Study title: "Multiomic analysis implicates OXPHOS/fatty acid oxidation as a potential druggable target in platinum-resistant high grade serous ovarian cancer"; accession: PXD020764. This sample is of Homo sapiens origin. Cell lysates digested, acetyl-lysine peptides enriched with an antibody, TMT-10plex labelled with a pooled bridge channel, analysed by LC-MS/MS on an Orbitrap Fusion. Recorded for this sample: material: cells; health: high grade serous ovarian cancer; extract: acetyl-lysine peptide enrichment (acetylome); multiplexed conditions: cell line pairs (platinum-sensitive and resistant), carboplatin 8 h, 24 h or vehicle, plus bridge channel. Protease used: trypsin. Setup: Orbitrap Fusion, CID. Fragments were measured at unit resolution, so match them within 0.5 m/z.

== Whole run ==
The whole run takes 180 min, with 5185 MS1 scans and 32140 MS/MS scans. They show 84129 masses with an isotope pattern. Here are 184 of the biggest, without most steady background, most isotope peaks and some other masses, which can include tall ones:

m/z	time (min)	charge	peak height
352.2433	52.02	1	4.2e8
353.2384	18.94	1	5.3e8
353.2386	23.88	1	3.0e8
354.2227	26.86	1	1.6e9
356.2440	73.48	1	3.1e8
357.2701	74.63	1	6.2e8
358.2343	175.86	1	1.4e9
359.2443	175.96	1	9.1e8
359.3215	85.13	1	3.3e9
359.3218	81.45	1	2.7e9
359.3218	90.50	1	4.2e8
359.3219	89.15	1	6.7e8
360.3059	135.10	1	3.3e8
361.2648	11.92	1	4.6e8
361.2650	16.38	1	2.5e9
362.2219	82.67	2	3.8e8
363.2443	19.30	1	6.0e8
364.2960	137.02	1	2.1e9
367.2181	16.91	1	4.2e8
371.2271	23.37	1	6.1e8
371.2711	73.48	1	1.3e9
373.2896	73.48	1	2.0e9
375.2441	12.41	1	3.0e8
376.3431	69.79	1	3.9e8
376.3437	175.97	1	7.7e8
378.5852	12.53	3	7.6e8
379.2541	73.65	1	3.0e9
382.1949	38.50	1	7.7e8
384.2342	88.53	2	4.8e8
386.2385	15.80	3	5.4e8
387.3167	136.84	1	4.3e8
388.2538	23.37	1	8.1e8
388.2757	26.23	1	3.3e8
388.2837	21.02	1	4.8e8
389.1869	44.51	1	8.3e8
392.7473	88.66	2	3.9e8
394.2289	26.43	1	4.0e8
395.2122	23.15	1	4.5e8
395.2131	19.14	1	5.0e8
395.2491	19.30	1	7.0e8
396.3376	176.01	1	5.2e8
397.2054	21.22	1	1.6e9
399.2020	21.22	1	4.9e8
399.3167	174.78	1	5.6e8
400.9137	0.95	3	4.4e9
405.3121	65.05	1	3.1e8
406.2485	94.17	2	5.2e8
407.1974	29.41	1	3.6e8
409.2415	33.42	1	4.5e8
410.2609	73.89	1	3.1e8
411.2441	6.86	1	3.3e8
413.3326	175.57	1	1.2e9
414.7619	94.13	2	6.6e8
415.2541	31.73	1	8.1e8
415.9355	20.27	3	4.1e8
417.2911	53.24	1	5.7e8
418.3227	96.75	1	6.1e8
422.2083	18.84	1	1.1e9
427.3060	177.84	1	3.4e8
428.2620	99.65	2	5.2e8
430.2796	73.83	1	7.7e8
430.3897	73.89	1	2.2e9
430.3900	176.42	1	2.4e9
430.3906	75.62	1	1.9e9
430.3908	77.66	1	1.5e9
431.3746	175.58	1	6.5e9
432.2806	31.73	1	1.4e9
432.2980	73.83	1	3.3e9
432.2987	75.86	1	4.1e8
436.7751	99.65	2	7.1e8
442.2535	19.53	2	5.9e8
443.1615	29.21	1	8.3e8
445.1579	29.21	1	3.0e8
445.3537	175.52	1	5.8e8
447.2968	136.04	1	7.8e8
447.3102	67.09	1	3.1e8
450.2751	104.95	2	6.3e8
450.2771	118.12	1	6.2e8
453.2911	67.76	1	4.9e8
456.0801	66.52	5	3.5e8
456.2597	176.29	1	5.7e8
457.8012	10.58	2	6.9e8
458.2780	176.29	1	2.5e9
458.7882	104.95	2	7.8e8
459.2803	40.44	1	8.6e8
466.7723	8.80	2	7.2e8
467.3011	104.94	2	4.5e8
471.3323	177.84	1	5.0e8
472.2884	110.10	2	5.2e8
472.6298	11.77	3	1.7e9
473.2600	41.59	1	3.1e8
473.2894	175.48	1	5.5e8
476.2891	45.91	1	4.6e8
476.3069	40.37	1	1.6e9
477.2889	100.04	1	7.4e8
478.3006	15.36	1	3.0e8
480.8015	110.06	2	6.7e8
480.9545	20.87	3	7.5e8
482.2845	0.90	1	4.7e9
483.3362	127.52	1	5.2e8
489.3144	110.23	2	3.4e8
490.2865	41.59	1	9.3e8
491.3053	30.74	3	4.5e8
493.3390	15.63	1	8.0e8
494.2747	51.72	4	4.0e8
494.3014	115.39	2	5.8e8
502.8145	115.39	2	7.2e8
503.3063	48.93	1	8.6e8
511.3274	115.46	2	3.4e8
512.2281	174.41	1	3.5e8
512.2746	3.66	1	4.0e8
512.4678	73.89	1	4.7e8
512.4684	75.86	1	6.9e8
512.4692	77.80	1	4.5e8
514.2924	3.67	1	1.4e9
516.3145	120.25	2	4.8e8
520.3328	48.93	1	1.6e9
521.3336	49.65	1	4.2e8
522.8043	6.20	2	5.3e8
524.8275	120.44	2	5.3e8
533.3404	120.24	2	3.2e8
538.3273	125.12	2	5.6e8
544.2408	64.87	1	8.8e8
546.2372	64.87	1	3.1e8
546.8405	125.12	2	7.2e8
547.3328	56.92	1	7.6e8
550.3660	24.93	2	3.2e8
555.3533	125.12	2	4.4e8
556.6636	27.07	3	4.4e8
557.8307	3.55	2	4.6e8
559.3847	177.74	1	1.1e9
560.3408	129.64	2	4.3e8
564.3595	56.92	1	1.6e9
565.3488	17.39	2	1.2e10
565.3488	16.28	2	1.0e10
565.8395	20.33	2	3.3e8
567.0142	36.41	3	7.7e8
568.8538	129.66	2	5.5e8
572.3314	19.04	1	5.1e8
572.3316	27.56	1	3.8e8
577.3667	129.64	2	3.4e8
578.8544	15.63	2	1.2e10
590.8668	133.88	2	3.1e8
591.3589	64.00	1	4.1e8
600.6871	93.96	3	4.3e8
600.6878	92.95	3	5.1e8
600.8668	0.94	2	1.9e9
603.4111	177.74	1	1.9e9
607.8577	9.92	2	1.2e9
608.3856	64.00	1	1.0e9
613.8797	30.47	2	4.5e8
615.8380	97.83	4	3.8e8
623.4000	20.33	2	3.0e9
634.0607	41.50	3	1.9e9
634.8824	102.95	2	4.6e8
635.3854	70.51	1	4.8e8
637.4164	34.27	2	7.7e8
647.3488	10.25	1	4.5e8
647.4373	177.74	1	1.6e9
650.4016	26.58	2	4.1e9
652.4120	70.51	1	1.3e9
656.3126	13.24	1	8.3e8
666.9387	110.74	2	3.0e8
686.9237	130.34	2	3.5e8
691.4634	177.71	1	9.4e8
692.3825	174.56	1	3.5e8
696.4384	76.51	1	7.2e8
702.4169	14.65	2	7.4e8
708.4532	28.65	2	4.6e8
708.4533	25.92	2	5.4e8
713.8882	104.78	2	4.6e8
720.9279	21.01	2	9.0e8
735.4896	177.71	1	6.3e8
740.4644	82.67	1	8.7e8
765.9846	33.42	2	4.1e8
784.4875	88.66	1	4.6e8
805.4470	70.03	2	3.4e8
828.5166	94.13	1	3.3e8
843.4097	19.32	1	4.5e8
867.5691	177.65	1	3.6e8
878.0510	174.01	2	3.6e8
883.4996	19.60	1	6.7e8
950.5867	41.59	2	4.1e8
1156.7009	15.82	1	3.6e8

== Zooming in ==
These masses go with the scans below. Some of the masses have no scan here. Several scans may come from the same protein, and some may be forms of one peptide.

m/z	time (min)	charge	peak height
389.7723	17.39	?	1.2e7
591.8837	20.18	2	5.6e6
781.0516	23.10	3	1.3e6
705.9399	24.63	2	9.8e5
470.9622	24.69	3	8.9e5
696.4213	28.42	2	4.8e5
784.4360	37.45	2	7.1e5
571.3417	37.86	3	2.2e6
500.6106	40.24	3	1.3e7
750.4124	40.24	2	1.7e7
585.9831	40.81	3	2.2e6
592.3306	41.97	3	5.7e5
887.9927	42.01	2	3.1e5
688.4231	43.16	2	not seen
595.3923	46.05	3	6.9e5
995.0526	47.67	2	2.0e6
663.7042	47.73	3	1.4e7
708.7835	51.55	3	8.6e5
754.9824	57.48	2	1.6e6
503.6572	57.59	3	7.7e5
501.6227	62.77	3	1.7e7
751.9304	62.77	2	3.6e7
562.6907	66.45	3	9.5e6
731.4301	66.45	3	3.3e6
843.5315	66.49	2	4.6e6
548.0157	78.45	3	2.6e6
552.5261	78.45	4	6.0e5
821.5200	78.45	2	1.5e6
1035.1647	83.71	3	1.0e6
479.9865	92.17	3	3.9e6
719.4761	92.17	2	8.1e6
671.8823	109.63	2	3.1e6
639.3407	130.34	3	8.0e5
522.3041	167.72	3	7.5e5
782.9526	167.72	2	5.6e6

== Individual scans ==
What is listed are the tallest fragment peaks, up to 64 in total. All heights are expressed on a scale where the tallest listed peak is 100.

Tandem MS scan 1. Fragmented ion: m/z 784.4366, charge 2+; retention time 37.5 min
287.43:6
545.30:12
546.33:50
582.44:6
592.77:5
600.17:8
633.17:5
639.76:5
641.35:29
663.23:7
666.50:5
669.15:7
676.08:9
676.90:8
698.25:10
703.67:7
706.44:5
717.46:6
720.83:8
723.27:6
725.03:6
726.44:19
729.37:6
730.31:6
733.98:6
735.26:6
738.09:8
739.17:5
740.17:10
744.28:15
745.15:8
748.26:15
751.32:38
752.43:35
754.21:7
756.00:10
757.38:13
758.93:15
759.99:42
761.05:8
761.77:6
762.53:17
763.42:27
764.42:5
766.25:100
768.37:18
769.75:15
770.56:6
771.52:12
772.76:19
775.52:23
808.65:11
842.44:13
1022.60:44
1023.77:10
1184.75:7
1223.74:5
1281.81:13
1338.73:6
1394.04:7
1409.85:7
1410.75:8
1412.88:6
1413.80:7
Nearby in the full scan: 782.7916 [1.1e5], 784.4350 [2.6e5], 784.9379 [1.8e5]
Ion assignments: y4 = 545.30; y7 +PAE = 842.44; y11 = 1184.75; y11++ = 592.77; y12 +P = 1281.81; y12++ = 641.35; b1 +[TMT6plex]-G = 287.43; b4 +PPT = 582.44; b6 +GS = 726.44; b11 = 1223.74; parent-H2O++ = 775.52
Proposed peptide: [TMT6plex]-GPPTGSPAESIK[Acetyl]R - 90%
Source protein: Ataxin-7 (ATXN7, O15265)

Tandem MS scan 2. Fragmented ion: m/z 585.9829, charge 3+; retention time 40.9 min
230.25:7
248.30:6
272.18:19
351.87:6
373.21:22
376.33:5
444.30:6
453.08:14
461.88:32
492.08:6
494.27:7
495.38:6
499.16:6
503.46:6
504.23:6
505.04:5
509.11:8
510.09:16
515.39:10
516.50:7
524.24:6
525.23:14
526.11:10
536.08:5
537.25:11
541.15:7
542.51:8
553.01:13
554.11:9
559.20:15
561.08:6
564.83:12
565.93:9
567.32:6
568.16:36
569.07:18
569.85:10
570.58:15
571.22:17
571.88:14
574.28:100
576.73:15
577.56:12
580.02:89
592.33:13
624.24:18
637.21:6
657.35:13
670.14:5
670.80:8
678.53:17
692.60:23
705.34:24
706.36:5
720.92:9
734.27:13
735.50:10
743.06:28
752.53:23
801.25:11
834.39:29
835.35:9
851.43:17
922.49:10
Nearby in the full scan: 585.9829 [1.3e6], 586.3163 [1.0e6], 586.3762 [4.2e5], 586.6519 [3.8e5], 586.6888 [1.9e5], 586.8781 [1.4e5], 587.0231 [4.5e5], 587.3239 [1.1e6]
Ion assignments: y2 +PR = 272.18; y3 +T = 373.21; y5 +NH = 624.24; y7 +K[Acetyl]Q = 922.49; y7++ = 461.88; b3 +[TMT6plex]-TFN = 592.33; b4 +L = 705.34; b5 +E = 834.39; b9++ = 692.60; b10++ +T = 743.06; b3-H2O = 574.28; parent-H2O+++ = 580.02; b4 M+1 = 706.36; b5 M+1 = 835.35
Proposed peptide: [TMT6plex]-TFNLEK[Acetyl]QNHTPR - 99%
Source protein: Non-POU domain-containing octamer-binding protein (NONO, Q15233)

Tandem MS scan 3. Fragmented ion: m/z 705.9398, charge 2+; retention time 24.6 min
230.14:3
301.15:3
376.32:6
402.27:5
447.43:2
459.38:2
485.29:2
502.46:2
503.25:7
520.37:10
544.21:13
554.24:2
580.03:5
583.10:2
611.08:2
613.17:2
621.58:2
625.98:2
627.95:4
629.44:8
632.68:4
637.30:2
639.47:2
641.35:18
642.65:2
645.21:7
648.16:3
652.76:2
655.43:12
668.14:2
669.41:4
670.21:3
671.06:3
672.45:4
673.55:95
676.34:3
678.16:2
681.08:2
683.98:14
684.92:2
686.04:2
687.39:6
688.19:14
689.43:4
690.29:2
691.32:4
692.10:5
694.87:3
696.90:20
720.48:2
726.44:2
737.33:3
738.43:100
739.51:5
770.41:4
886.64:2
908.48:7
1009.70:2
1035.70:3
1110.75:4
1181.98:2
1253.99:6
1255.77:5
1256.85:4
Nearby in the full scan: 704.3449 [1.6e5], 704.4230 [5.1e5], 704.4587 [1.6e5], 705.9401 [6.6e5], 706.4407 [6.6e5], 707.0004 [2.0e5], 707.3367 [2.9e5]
Ion assignments: y1 +K[TMT6plex] = 376.32; y2 +A = 447.43; y3 +P = 544.21; y4 +P = 641.35; y5 +P = 738.43; y6 +K[Acetyl] = 908.48; y8 +TT = 1110.75; b1 +[TMT6plex]-A = 301.15; b2 +T = 402.27; b3 +T = 503.25; b4 +K[Acetyl] = 673.55; b5 +P = 770.41; b8 +PPA = 1035.70; b3-H2O = 485.29; b4-H2O = 655.43; parent-H2O++ = 696.90; y5 M+1 = 739.51
Proposed peptide: [TMT6plex]-ATTK[Acetyl]PPPAK[TMT6plex] - 99%
Source protein: Nucleolar and coiled-body phosphoprotein 1 (NOLC1, Q14978)

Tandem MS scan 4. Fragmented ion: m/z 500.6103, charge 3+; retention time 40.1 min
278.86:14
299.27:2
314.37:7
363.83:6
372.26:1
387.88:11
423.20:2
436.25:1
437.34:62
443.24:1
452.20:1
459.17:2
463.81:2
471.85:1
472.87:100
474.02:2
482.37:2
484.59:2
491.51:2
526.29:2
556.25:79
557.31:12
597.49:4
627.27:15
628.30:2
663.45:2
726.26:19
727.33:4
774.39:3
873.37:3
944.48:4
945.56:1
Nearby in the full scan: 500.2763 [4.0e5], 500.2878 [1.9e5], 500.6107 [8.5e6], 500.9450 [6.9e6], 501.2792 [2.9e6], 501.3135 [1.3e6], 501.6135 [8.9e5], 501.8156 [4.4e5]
Ion assignments: y3 +NK[Acetyl]R = 459.17; y4 +P = 556.25; y4++ = 278.86; y5 +A = 627.27; y5++ = 314.37; y6 +F = 774.39; y6++ = 387.88; b4 = 526.29; b5 +A = 597.49; b6 +E = 726.26; b6++ = 363.83; b7 +F = 873.37; b7++ = 437.34; b8 +A = 944.48; b8++ = 472.87; y4 M+1 = 557.31; y5 M+1 = 628.30; b6 M+1 = 727.33; b8 M+1 = 945.56
Proposed peptide: [TMT6plex]-AAPGAEFAPNK[Acetyl]R - 99%
Source protein: Non-POU domain-containing octamer-binding protein (NONO, Q15233)

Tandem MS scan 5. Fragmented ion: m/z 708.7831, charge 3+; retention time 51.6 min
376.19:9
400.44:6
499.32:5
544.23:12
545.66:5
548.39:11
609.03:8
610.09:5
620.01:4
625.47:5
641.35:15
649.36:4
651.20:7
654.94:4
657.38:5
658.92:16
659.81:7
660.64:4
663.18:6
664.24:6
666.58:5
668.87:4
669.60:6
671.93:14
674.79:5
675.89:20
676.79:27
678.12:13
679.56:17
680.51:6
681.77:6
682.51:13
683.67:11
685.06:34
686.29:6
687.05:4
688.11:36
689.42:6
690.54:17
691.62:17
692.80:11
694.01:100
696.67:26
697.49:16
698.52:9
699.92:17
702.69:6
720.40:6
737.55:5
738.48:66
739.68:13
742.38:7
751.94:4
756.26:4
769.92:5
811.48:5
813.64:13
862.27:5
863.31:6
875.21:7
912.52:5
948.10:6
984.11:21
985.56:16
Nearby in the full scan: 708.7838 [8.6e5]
Relative to scan 3, this peptide measures about 713.46 Da heavier. Shared peaks include scan 3's y1, y3, y4 and y5.
Ion assignments: y1 +K[TMT6plex] = 376.19; y3 +PA = 544.23; y4 +P = 641.35; y5 +P = 738.48; y6++ +K[TMT6plex] = 548.39; y8++ +TT = 649.36; y9++ +A = 685.06; y10++ +K[Acetyl] = 769.92; y11++ +S = 813.64; y13++ +VV = 912.52; b3 +[TMT6plex]-AVV = 499.32; b9++ = 694.01; b10++ +P = 742.38; y9-H2O++ = 675.89
Proposed peptide: [TMT6plex]-AVVSK[Acetyl]ATTK[TMT6plex]PPPAK[TMT6plex] - 99%
Source protein: Nucleolar and coiled-body phosphoprotein 1 (NOLC1, Q14978)

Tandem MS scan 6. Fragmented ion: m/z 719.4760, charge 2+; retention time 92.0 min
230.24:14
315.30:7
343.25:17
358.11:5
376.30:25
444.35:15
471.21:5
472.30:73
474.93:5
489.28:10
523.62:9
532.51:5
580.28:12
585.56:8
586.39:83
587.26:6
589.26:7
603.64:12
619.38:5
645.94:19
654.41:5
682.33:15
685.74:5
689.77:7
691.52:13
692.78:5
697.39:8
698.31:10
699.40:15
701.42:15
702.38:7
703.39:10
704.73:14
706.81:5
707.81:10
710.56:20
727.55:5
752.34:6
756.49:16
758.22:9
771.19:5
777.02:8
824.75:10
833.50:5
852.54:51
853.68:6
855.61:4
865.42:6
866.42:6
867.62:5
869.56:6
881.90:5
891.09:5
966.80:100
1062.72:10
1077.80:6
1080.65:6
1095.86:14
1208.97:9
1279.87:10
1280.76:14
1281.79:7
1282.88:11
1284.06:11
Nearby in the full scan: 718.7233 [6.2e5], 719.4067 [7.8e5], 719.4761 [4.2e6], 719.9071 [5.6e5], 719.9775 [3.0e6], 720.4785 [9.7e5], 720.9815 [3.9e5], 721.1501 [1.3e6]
Ion assignments: y1 +K[TMT6plex] = 376.30; y2 +L = 489.28; y3 +P = 586.39; y4 +K[Acetyl] = 756.49; y5 +L = 869.56; y6 +P = 966.80; y7 +E = 1095.86; b1 +[TMT6plex]-L = 343.25; b2 +E = 472.30; b4 +PL = 682.33; b5 +K[Acetyl] = 852.54; b7 +PL = 1062.72; y7-H2O = 1077.80; a1 = 315.30; a2 = 444.35; a4 = 654.41; parent-H2O++ = 710.56; y3 M+1 = 587.26; b5 M+1 = 853.68
Proposed peptide: [TMT6plex]-LEPLK[Acetyl]PLK[TMT6plex] - 99%
Source protein: Proline-rich protein 12 (PRR12, Q9ULL5)

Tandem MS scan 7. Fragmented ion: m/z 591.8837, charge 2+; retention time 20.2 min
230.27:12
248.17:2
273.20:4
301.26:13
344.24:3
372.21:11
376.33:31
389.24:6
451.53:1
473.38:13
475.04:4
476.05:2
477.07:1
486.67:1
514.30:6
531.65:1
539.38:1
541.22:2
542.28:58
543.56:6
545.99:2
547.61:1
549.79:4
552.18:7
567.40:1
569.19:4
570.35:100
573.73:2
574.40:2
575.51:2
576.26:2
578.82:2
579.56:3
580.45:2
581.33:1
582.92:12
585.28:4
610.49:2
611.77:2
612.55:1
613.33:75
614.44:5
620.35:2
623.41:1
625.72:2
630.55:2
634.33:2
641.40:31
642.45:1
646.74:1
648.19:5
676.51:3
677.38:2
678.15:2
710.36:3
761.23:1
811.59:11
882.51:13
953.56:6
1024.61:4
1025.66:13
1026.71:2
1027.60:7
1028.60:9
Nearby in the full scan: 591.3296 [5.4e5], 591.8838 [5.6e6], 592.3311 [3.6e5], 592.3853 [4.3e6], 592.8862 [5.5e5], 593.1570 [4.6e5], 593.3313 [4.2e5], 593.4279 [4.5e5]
Ion assignments: y1 +K[TMT6plex] = 376.33; y2 +P = 473.38; y3 +P = 570.35; y4 +A = 641.40; y5 +K[Acetyl] = 811.59; y6 +A = 882.51; b1 +[TMT6plex]-A = 301.26; b2 +A = 372.21; b3 +K[Acetyl] = 542.28; b4 +A = 613.33; b5 +P = 710.36; a1 = 273.20; a2 = 344.24; a3 = 514.30; a4 = 585.28; parent-H2O++ = 582.92; b4 M+1 = 614.44; y4 M+1 = 642.45
Proposed peptide: [TMT6plex]-AAK[Acetyl]APPK[TMT6plex] - 99%
Source protein: Nucleolar and coiled-body phosphoprotein 1 (NOLC1, Q14978)

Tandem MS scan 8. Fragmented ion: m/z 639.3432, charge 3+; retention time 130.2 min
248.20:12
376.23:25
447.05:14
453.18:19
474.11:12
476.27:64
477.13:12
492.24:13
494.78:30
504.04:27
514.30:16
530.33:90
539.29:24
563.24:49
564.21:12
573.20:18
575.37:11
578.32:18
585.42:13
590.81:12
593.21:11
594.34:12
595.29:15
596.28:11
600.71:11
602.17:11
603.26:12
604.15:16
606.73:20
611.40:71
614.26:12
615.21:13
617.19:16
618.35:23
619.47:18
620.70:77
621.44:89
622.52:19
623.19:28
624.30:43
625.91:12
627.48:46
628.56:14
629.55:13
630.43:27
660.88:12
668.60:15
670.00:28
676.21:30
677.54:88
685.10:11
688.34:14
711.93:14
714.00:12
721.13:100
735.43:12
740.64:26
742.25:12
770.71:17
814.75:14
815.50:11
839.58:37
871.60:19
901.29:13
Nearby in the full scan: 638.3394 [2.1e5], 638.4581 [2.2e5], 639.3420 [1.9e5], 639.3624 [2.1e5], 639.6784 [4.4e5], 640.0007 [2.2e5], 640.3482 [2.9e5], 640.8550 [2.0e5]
Ion assignments: y4 = 476.27; y5 +S = 563.24; y6 +L = 676.21; y7 +Y = 839.58; b7++ = 504.04; b8++ +A = 539.29; b9++ +Y = 620.70; b10++ +L = 677.54; b11++ +S = 721.13; b14++ +GML = 871.60; b8-H2O++ = 530.33; y4 M+1 = 477.13; y5 M+1 = 564.21
Proposed peptide: [TMT6plex]-LEAQAYTAYLSGMLR - 90%
Source protein: Signal recognition particle subunit SRP68 (SRP68, Q9UHB9)

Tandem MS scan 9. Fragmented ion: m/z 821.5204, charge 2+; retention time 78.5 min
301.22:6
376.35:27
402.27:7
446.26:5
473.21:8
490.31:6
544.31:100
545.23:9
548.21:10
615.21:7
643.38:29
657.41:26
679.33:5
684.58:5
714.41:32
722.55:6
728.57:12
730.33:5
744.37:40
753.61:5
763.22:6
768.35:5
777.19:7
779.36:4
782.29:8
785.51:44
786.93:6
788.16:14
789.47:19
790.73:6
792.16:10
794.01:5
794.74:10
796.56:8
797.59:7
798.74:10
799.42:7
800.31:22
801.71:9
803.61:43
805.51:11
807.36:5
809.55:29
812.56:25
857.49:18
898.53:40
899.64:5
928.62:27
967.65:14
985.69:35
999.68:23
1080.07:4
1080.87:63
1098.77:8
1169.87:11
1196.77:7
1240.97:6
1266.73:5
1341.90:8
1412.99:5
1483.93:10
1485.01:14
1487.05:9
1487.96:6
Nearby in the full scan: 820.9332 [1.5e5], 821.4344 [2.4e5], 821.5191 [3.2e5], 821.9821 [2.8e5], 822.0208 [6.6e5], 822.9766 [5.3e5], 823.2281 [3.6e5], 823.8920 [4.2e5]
Ion assignments: y1 +K[TMT6plex] = 376.35; y3 +PA = 544.31; y4 +L = 657.41; y5 +S = 744.37; y6 +L = 857.49; y7 +A = 928.62; y8 +A = 999.68; y9 +K[Acetyl] = 1169.87; y10 +A = 1240.97; y11 +T = 1341.90; b1 +[TMT6plex]-A = 301.22; b2 +T = 402.27; b3 +A = 473.21; b4 +K[Acetyl] = 643.38; b5 +A = 714.41; b6 +A = 785.51; b7 +L = 898.53; b8 +S = 985.69; b9 +L = 1098.77; b11 +PA = 1266.73; b6-NH3 = 768.35; b8-H2O = 967.65; parent-H2O++ = 812.56; y3 M+1 = 545.23; b7 M+1 = 899.64
Proposed peptide: [TMT6plex]-ATAK[Acetyl]AALSLPAK[TMT6plex] - 99%
Source protein: Nucleolar and coiled-body phosphoprotein 1 (NOLC1, Q14978)

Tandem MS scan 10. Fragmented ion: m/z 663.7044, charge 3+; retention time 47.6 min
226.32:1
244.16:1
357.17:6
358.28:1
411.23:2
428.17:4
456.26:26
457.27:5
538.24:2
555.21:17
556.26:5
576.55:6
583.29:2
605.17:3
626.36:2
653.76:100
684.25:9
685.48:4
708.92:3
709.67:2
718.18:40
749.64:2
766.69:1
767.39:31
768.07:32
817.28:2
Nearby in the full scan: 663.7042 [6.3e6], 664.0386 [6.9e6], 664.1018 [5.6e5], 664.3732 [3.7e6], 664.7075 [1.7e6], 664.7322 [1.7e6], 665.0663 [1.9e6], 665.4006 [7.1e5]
Ion assignments: y8++ = 576.55; y9++ +G = 605.17; y10++ +P = 653.76; y11++ +E = 718.18; y12++ +V = 767.39; y15+++ +ENV = 626.36; b3 +[Acetyl]-AEN = 357.17; b4 +V = 456.26; b5 +V = 555.21; b6 +E = 684.25; y11-H2O++ = 708.92; a4 = 428.17; b4 M+1 = 457.27; b5 M+1 = 556.26
Proposed peptide: [Acetyl]-AENVVEPGPPSAK[Acetyl]RPK[TMT6plex] - 90%
Source protein: Histone acetyltransferase p300 (EP300, Q09472)

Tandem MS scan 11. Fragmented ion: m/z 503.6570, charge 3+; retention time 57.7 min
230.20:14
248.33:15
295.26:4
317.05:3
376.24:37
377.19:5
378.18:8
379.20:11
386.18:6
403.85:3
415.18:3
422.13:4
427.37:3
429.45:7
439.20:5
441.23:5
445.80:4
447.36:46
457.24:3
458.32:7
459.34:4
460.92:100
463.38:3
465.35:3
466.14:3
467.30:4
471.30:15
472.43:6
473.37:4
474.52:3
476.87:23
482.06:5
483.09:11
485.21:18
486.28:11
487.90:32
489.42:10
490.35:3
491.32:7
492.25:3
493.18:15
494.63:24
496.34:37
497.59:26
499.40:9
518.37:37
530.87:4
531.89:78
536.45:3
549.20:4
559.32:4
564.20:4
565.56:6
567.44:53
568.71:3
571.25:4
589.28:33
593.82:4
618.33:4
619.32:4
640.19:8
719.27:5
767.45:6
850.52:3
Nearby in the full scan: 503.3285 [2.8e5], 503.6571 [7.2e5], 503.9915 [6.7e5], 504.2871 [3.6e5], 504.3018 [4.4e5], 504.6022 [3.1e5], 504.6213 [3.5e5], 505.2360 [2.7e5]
Ion assignments: y1 +K[TMT6plex] = 376.24; y2 +A = 447.36; y3 +A = 518.37; y4 +A = 589.28; b2 +[TMT6plex]-VG = 386.18; b3 +L = 499.40; b7++ = 460.92; b8++ +A = 496.34; b9++ +A = 531.89; b10++ +A = 567.44; a3 = 471.30; y1 M+1 = 377.19
Proposed peptide: [TMT6plex]-VGLPPGK[Acetyl]AAAK[TMT6plex] - 99%
Source protein: Nucleolar and coiled-body phosphoprotein 1 (NOLC1, Q14978)

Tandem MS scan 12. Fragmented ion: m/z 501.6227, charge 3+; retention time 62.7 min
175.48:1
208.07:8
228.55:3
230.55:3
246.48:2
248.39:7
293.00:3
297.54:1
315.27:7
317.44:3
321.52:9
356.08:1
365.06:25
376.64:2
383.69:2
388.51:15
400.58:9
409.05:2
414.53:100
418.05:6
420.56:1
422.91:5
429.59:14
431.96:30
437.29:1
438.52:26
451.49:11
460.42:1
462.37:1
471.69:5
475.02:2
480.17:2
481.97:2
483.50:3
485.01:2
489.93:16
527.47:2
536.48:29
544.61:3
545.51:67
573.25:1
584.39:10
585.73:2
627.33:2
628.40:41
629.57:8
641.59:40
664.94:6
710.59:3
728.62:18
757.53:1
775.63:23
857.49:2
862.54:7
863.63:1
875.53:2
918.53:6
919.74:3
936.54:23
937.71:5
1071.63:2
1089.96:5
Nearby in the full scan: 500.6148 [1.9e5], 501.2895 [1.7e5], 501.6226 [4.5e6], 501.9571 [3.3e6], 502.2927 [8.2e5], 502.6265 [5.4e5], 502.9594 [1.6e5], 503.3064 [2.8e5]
Ion assignments: y2 +AR = 246.48; y3 +A = 317.44; y4 +P = 414.53; y4++ = 208.07; y5 +K[Acetyl] = 584.39; y6 +G = 641.59; y6++ = 321.52; y7 +S = 728.62; y7++ = 365.06; y8 +F = 875.53; y8++ = 438.52; b2 +[TMT6plex]-GI = 400.58; b4 +VE = 628.40; b5 +F = 775.63; b5++ = 388.51; b6 +S = 862.54; b6++ = 431.96; b8 +GK[Acetyl] = 1089.96; b8++ = 545.51; y7-H2O = 710.59; y8-H2O++ = 429.59; b6-H2O++ = 422.91; b7-H2O++ = 451.49; b8-H2O++ = 536.48; b6 M+1 = 863.63
Proposed peptide: [TMT6plex]-GIVEFSGK[Acetyl]PAAR - 99%
Source protein: Non-POU domain-containing octamer-binding protein (NONO, Q15233)

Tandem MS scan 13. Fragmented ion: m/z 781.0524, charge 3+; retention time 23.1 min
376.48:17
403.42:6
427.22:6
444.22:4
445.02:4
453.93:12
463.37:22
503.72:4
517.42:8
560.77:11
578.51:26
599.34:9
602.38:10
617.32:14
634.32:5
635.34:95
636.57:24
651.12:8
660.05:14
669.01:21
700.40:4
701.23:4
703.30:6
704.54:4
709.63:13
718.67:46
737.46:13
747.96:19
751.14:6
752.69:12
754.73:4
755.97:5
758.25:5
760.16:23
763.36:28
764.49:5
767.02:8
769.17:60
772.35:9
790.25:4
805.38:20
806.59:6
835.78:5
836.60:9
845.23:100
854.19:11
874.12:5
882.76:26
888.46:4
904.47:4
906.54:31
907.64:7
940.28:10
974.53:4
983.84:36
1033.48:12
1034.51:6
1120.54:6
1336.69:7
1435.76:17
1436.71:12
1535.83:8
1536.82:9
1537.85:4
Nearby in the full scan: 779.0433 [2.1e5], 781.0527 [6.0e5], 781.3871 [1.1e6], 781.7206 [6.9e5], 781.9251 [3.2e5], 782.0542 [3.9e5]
Ion assignments: y1 +K[TMT6plex] = 376.48; y2 +S = 463.37; y3 +D = 578.51; y4 +G = 635.34; y5 +K[Acetyl] = 805.38; y5++ = 403.42; y6 +T = 906.54; y6++ = 453.93; b3 +[TMT6plex]-EEN = 602.38; b4 +T = 703.30; b5 +S = 790.25; b6 +N = 904.47; b7 +E = 1033.48; b7++ = 517.42; b10 +STD = 1336.69; b10++ = 669.01; b11 +V = 1435.76; b11++ = 718.67; b12 +T = 1536.82; b12++ = 769.17; b13++ +K[Acetyl] = 854.19; b14++ +G = 882.76; b15++ +D = 940.28; b16++ +S = 983.84; y4-H2O = 617.32; y6-H2O = 888.46; b5-H2O = 772.35; b10-H2O++ = 660.05; b11-H2O++ = 709.63; b12-H2O++ = 760.16; b13-H2O++ = 845.23; b16-H2O++ = 974.53; b8++ or y8++ = 560.77; y6 M+1 = 907.64; b7 M+1 = 1034.51; b11 M+1 = 1436.71; b12 M+1 = 1537.85
Proposed peptide: [TMT6plex]-EENTSNESTDVTK[Acetyl]GDSK[TMT6plex] - 99%
Source protein: Histone acetyltransferase p300 (EP300, Q09472)

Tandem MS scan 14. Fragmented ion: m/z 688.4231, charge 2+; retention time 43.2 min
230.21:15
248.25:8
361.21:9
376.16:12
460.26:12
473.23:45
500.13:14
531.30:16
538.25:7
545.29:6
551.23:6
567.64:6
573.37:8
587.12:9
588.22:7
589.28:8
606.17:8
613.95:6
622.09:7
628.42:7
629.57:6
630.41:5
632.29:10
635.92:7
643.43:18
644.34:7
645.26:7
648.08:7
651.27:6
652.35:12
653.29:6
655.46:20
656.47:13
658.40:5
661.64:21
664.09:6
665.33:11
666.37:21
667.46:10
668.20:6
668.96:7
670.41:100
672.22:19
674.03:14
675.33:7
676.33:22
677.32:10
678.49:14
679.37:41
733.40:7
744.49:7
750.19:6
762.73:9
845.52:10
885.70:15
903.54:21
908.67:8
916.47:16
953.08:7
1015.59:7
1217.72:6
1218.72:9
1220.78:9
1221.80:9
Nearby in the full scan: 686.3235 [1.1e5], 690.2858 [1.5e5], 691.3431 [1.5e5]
Ion assignments: y1 +K[TMT6plex] = 376.16; y2 +P = 473.23; y3 +K[Acetyl] = 643.43; y4 +T = 744.49; y5 +T = 845.52; y6 +A = 916.47; y7 +V = 1015.59; b1 +[TMT6plex]-M = 361.21; b2 +V = 460.26; b3 +A = 531.30; b4 +T = 632.29; b5 +T = 733.40; b6 +K[Acetyl] = 903.54; parent-H2O++ = 679.37; y3 M+1 = 644.34
Proposed peptide: [TMT6plex]-MVATTK[Acetyl]PK[TMT6plex] - 99%
Source protein: Nucleolar and coiled-body phosphoprotein 1 (NOLC1, Q14978)

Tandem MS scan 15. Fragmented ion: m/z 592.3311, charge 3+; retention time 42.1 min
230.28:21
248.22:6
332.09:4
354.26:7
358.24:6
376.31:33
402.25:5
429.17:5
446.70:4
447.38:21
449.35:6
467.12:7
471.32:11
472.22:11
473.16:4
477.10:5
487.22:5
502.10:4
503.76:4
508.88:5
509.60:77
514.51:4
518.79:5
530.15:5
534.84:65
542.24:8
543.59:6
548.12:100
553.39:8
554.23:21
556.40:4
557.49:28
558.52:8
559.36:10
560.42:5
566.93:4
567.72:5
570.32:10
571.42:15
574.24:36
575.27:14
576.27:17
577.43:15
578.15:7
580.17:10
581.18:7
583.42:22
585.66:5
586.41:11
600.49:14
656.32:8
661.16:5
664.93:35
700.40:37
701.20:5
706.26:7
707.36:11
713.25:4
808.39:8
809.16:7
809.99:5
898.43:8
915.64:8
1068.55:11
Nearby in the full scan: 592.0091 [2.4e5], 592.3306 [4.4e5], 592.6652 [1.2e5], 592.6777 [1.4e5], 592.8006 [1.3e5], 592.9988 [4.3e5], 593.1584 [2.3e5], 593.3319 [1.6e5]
Ion assignments: y1 +K[TMT6plex] = 376.31; y2 +A = 447.38; y3 +E = 576.27; y4 +M = 707.36; y7++ +EVK[Acetyl] = 553.39; b3 +[TMT6plex]-QPS = 542.24; b6 +QEV = 898.43; b7 +K[Acetyl] = 1068.55; b7++ = 534.84; b8++ +M = 600.49; b9++ +E = 664.93; b10++ +A = 700.40; y3-NH3 = 559.36; parent-H2O+++ = 586.41; y3-NH3 M+1 = 560.42
Proposed peptide: [TMT6plex]-QPSQEVK[Acetyl]MEAK[TMT6plex] - 99%
Source protein: Histone acetyltransferase p300 (EP300, Q09472)

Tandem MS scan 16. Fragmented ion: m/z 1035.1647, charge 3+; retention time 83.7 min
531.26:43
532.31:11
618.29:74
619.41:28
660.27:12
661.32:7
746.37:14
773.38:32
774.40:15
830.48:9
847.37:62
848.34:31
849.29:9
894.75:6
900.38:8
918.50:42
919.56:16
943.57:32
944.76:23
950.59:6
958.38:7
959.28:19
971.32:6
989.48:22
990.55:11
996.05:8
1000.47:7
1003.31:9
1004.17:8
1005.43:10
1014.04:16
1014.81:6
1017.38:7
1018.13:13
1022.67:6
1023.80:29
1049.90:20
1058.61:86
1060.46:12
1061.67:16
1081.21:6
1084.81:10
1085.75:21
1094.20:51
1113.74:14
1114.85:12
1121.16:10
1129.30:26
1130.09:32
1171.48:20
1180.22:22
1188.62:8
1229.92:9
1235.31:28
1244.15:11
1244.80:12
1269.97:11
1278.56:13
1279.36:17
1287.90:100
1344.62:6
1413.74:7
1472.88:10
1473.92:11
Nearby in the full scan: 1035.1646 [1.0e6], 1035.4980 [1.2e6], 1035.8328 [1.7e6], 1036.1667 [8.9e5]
Ion assignments: y5 = 531.26; y6 +S = 618.29; y7 +Q = 746.37; y8 +T = 847.37; y9 +A = 918.50; y10 +A = 989.48; y11 +A = 1060.46; y12 +Q = 1188.62; y19++ = 996.05; y21++ +GL = 1081.21; b3 +[TMT6plex]-MEK[Acetyl] = 660.27; b5 +LG = 830.48; b6 +L = 943.57; b7 +G = 1000.47; b8 +L = 1113.74; b11 +DDE = 1472.88; b14++ +SNN = 894.75; b15++ +Q = 958.38; b16++ +Q = 1022.67; b19++ +AAA = 1129.30; y9-H2O = 900.38; y5 M+1 = 532.31; y6 M+1 = 619.41; b3 M+1 = 661.32; y8 M+1 = 848.34; y9 M+1 = 919.56; b6 M+1 = 944.76; y10 M+1 = 990.55; b8 M+1 = 1114.85; b11 M+1 = 1473.92
Proposed peptide: [TMT6plex]-MEK[Acetyl]LGLGLDDESNNQQAAATQSPGDSR - 99%
Source protein: Histone acetyltransferase p300 (EP300, Q09472)

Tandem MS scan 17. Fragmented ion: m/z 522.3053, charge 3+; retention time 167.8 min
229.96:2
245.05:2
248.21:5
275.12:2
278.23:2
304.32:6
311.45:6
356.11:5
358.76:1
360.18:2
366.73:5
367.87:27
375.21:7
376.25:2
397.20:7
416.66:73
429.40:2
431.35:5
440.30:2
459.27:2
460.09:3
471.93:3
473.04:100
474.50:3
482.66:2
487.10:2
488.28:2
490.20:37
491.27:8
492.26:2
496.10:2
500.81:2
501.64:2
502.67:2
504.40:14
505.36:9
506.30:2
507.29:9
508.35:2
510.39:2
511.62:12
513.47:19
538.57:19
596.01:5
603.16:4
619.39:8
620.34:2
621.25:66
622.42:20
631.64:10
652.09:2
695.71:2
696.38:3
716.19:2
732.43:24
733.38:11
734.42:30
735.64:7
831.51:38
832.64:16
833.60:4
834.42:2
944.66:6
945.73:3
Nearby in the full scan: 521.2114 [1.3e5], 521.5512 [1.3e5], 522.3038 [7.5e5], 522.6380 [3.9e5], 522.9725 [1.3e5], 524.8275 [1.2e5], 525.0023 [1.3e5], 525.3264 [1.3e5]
Ion assignments: y3 +AER = 375.21; y4 +D = 490.20; y5 +M = 621.25; y6 +L = 734.42; y6++ = 367.87; b3 +[TMT6plex]-YLL = 619.39; b4 +L = 732.43; b5 +V = 831.51; b6 +L = 944.66; b6++ = 473.04; b7++ +M = 538.57; b8++ +D = 596.01; b9++ +A = 631.64; y3 M+1 = 376.25; y4 M+1 = 491.27; b3 M+1 = 620.34; y5 M+1 = 622.42; b4 M+1 = 733.38; b5 M+1 = 832.64; b6 M+1 = 945.73
Proposed peptide: [TMT6plex]-YLLLVLMDAER - 99%
Source protein: Signal recognition particle subunit SRP68 (SRP68, Q9UHB9)

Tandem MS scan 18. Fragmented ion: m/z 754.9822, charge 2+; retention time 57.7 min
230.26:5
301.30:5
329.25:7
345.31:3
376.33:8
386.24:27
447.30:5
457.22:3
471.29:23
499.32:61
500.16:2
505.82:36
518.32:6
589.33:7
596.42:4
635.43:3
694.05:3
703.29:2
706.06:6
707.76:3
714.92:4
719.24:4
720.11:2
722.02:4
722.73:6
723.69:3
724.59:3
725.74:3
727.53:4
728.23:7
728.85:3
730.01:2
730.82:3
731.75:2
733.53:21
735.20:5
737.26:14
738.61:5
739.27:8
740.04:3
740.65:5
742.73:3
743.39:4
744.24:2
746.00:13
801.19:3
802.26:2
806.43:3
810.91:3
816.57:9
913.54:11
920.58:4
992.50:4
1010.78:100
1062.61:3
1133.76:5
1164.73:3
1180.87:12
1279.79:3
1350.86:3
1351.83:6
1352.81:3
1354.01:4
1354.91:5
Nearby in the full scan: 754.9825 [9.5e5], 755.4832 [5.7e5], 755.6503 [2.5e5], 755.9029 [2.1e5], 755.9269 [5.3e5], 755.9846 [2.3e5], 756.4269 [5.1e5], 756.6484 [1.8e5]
The same neutral mass as scan 11, in a different charge state and at about the same time. Recurring here: that scan's b2, b3, y1, y2, y3 and y4.
Ion assignments: y1 +K[TMT6plex] = 376.33; y2 +A = 447.30; y3 +A = 518.32; y4 +A = 589.33; y6 +GK[Acetyl] = 816.57; y7 +P = 913.54; y8 +P = 1010.78; y8++ = 505.82; y10 +GL = 1180.87; b1 +[TMT6plex]-V = 329.25; b2 +G = 386.24; b3 +L = 499.32; b4 +P = 596.42; b7 +PGK[Acetyl] = 920.58; b9 +AA = 1062.61; b10 +A = 1133.76; a1 = 301.30; a3 = 471.29; parent-H2O++ = 746.00; b3 M+1 = 500.16
Proposed peptide: [TMT6plex]-VGLPPGK[Acetyl]AAAK[TMT6plex] - 99%
Source protein: Nucleolar and coiled-body phosphoprotein 1 (NOLC1, Q14978)

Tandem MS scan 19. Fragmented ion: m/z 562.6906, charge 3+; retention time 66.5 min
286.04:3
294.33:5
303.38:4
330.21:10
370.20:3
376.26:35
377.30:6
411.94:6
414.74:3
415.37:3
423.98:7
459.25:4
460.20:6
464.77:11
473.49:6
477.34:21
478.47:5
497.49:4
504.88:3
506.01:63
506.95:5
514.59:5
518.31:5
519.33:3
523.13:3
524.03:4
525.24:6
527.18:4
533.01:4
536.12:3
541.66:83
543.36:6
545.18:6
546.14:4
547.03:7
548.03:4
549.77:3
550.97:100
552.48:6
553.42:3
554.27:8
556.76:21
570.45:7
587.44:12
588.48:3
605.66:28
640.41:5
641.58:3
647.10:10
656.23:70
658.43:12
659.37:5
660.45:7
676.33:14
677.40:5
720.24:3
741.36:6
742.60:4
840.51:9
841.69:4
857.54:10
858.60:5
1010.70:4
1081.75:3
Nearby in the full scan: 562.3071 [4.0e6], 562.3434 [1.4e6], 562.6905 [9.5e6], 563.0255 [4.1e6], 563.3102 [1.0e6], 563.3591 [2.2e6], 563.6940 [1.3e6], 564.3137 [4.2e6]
Ion assignments: y1 +K[TMT6plex] = 376.26; y2 +T = 477.34; y4 +AQ = 676.33; y5++ +K[Acetyl] = 423.98; y6++ +V = 473.49; y7++ +T = 524.03; b4 = 640.41; b5 +T = 741.36; b6 +V = 840.51; b7 +K[Acetyl] = 1010.70; b7++ = 506.01; b8 +A = 1081.75; b8++ = 541.66; b9++ +Q = 605.66; b10++ +T = 656.23; y3-H2O = 587.44; y4-H2O = 658.43; b10-H2O++ = 647.10; y6-NH3++ or y6-H2O++ = 464.77; parent-H2O+++ = 556.76; y1 M+1 = 377.30; y2 M+1 = 478.47; y3-H2O M+1 = 588.48; y4 M+1 = 677.40; b6 M+1 = 841.69
Proposed peptide: [TMT6plex]-ITPVTVK[Acetyl]AQTK[TMT6plex] - 99%
Source protein: Nucleolar and coiled-body phosphoprotein 1 (NOLC1, Q14978)

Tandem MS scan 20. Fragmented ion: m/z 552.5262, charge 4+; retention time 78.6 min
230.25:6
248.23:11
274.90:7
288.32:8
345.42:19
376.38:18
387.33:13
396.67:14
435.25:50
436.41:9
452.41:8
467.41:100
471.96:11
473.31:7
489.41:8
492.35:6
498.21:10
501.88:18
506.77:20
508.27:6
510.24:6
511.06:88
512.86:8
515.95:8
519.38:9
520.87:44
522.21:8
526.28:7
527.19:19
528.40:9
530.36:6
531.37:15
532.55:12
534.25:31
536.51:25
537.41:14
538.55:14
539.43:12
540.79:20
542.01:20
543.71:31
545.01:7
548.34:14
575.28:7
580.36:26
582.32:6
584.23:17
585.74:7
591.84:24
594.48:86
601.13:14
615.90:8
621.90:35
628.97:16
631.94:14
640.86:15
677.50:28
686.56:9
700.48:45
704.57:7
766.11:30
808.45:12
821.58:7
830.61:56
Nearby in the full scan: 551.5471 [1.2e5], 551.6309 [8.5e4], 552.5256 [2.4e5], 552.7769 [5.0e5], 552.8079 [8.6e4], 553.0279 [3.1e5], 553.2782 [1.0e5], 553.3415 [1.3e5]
Ion assignments: y2 +LR = 288.32; y3 +F = 435.25; y4 +I = 548.34; y4++ = 274.90; y5 +E = 677.50; y6 +M = 808.45; y9++ +FPD = 584.23; y12+++ +HHH = 527.19; y14+++ +FH = 621.90; b2 +[TMT6plex]-DF = 492.35; b5++ +HHH = 452.41; b6++ +H = 520.87; b7++ +F = 594.48; b9++ +PD = 700.48; b9+++ = 467.41; b10++ +M = 766.11; b11++ +E = 830.61; y4-H2O = 530.36; y9-H2O++ = 575.28; y8++ or b10+++ = 511.06; y3 M+1 = 436.41
Proposed peptide: [TMT6plex]-DFHHHHFPDMEIFLR - 99%
Source protein: Carboxypeptidase D (CPD, O75976)

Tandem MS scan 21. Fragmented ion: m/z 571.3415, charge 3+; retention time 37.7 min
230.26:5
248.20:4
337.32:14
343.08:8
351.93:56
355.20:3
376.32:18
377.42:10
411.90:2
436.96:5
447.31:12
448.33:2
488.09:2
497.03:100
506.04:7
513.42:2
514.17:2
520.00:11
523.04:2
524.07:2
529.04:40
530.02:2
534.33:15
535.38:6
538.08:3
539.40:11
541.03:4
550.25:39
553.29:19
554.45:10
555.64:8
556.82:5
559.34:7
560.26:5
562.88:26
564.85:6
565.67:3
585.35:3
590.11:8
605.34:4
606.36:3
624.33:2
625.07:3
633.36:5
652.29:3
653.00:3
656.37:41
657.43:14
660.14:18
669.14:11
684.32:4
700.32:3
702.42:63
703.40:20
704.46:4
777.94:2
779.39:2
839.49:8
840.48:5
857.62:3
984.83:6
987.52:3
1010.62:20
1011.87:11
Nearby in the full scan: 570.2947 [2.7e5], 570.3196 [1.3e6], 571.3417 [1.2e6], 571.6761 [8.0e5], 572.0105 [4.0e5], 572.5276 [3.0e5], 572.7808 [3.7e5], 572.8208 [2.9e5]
Ion assignments: y1 +K[TMT6plex] = 376.32; y2 +A = 447.31; y3 +S = 534.33; y4 +A = 605.34; y5 +P = 702.42; y5++ = 351.93; y8++ +PSK[Acetyl] = 529.04; b5 = 585.35; b6 +A = 656.37; b9 +PSK[Acetyl] = 1010.62; b12++ +PAS = 633.36; b13++ +A = 669.14; y8-H2O++ = 520.00; b9-H2O++ = 497.03; b13-H2O++ = 660.14; y2 M+1 = 448.33; y3 M+1 = 535.38; b6 M+1 = 657.43; y5 M+1 = 703.40
Proposed peptide: [TMT6plex]-VAGGAAPSK[Acetyl]PASAK[TMT6plex] - 99%
Source protein: Nucleolar and coiled-body phosphoprotein 1 (NOLC1, Q14978)

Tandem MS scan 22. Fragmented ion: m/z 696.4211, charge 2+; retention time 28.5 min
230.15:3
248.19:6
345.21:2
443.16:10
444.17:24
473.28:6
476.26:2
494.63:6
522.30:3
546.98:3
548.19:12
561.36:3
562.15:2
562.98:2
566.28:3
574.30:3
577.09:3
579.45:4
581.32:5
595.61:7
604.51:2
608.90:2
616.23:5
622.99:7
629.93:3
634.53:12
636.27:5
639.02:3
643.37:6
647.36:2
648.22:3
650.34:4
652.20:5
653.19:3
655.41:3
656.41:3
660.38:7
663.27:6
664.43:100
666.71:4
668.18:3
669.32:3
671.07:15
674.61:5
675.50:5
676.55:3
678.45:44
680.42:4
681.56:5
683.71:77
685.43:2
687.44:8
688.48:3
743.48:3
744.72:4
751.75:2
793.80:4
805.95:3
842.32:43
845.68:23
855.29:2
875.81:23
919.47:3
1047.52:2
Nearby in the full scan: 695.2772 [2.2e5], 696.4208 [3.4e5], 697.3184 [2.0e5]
Relative to scan 14, this peptide measures about 16.00 Da heavier. The peaks in common include that scan's y2, y3 and y5. Moved by the same mass: scan 14's b2 to 476.26, b4 to 648.22, b6 to 919.47.
Ion assignments: y2 +PK[TMT6plex] = 473.28; y3 +K[Acetyl] = 643.37; y5 +TT = 845.68; b2 +[TMT6plex]-M[Oxidation]V = 476.26; b4 +AT = 648.22; b6 +TK[Acetyl] = 919.47; parent-H2O++ = 687.44
Proposed peptide: [TMT6plex]-M[Oxidation]VATTK[Acetyl]PK[TMT6plex] - 90%
Source protein: Nucleolar and coiled-body phosphoprotein 1 (NOLC1, Q14978)

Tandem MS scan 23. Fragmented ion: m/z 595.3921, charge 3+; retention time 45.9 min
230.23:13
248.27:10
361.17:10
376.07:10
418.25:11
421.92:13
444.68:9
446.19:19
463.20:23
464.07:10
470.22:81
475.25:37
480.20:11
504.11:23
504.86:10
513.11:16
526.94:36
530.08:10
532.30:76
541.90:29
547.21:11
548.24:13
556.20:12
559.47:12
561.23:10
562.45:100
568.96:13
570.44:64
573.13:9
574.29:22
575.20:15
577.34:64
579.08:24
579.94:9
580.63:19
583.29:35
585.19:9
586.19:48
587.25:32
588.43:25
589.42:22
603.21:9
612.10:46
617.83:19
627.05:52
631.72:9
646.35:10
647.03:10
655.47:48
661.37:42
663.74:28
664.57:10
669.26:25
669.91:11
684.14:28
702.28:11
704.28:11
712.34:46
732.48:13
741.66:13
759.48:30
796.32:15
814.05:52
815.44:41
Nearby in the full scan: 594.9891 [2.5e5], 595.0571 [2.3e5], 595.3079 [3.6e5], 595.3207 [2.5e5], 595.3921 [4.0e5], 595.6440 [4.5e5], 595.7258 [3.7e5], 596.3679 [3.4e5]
Ion assignments: y1 +K[TMT6plex] = 376.07; y2 +S = 463.20; y4 +VV = 661.37; y5 +A = 732.48; b5++ = 526.94; b7++ +AV = 612.10; y2-NH3 = 446.19; b6++ or y3 = 562.45; y2 M+1 = 464.07
Proposed peptide: [TMT6plex]-K[TMT6plex]PPTK[Acetyl]AVVSK[TMT6plex] - 75%
Source protein: Nucleolar and coiled-body phosphoprotein 1 (NOLC1, Q14978), if the peptide is right

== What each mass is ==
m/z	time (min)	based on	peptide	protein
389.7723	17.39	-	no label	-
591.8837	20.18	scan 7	[TMT6plex]-AAK[Acetyl]APPK[TMT6plex]	NOLC1
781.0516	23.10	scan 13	[TMT6plex]-EENTSNESTDVTK[Acetyl]GDSK[TMT6plex]	EP300
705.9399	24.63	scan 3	[TMT6plex]-ATTK[Acetyl]PPPAK[TMT6plex]	NOLC1
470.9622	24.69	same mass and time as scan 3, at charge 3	[TMT6plex]-ATTK[Acetyl]PPPAK[TMT6plex]	NOLC1
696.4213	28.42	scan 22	[TMT6plex]-M[Oxidation]VATTK[Acetyl]PK[TMT6plex]	NOLC1
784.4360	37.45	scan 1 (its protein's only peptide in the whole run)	[TMT6plex]-GPPTGSPAESIK[Acetyl]R	ATXN7 (rests on one peptide)
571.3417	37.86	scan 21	[TMT6plex]-VAGGAAPSK[Acetyl]PASAK[TMT6plex]	NOLC1
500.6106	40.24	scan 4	[TMT6plex]-AAPGAEFAPNK[Acetyl]R	NONO
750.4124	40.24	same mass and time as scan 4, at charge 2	[TMT6plex]-AAPGAEFAPNK[Acetyl]R	NONO
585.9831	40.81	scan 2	[TMT6plex]-TFNLEK[Acetyl]QNHTPR	NONO
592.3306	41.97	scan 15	[TMT6plex]-QPSQEVK[Acetyl]MEAK[TMT6plex]	EP300
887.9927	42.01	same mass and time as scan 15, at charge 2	[TMT6plex]-QPSQEVK[Acetyl]MEAK[TMT6plex]	EP300
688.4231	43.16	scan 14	[TMT6plex]-MVATTK[Acetyl]PK[TMT6plex]	NOLC1
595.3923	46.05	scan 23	[TMT6plex]-K[TMT6plex]PPTK[Acetyl]AVVSK[TMT6plex] (uncertain)	NOLC1, if the peptide is right
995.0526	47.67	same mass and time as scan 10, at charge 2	[Acetyl]-AENVVEPGPPSAK[Acetyl]RPK[TMT6plex]	EP300
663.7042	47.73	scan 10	[Acetyl]-AENVVEPGPPSAK[Acetyl]RPK[TMT6plex]	EP300
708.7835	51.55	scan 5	[TMT6plex]-AVVSK[Acetyl]ATTK[TMT6plex]PPPAK[TMT6plex]	NOLC1
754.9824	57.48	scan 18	[TMT6plex]-VGLPPGK[Acetyl]AAAK[TMT6plex]	NOLC1
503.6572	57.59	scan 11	[TMT6plex]-VGLPPGK[Acetyl]AAAK[TMT6plex]	NOLC1
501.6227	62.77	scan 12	[TMT6plex]-GIVEFSGK[Acetyl]PAAR	NONO
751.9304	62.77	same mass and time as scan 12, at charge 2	[TMT6plex]-GIVEFSGK[Acetyl]PAAR	NONO
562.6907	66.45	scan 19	[TMT6plex]-ITPVTVK[Acetyl]AQTK[TMT6plex]	NOLC1
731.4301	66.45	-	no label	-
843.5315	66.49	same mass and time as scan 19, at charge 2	[TMT6plex]-ITPVTVK[Acetyl]AQTK[TMT6plex]	NOLC1
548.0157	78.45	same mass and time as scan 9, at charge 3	[TMT6plex]-ATAK[Acetyl]AALSLPAK[TMT6plex]	NOLC1
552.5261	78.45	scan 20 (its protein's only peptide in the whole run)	[TMT6plex]-DFHHHHFPDMEIFLR	CPD (rests on one peptide)
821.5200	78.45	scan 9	[TMT6plex]-ATAK[Acetyl]AALSLPAK[TMT6plex]	NOLC1
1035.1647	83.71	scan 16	[TMT6plex]-MEK[Acetyl]LGLGLDDESNNQQAAATQSPGDSR	EP300
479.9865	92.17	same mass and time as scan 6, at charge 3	[TMT6plex]-LEPLK[Acetyl]PLK[TMT6plex]	PRR12
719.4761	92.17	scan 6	[TMT6plex]-LEPLK[Acetyl]PLK[TMT6plex]	PRR12
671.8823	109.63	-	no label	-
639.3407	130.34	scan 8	[TMT6plex]-LEAQAYTAYLSGMLR	SRP68
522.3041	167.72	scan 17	[TMT6plex]-YLLLVLMDAER	SRP68
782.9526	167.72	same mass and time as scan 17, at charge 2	[TMT6plex]-YLLLVLMDAER	SRP68

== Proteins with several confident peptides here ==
- Scans 2, 4 and 12: 3 peptides of Non-POU domain-containing octamer-binding protein (NONO, Q15233). These scans cover residues 6-17, 191-202 and 457-468 of its 471 residues.
- Scans 3, 5, 7, 9, 11, 14, 18, 19, 21 and 22: 8 peptides of Nucleolar and coiled-body phosphoprotein 1 (NOLC1, Q14978). These scans cover residues 112-122, 156-162, 187-197, 343-356, 441-460 and 497-510 of its 699 residues. Scan 23 may belong here too.
- Scans 8 and 17: 2 peptides of Signal recognition particle subunit SRP68 (SRP68, Q9UHB9). These scans cover residues 123-133 and 184-198 of its 627 residues.
- Scans 10, 13, 15 and 16: 4 peptides of Histone acetyltransferase p300 (EP300, Q09472). These scans cover residues 2-17, 971-981, 1530-1546 and 1705-1731 of its 2414 residues.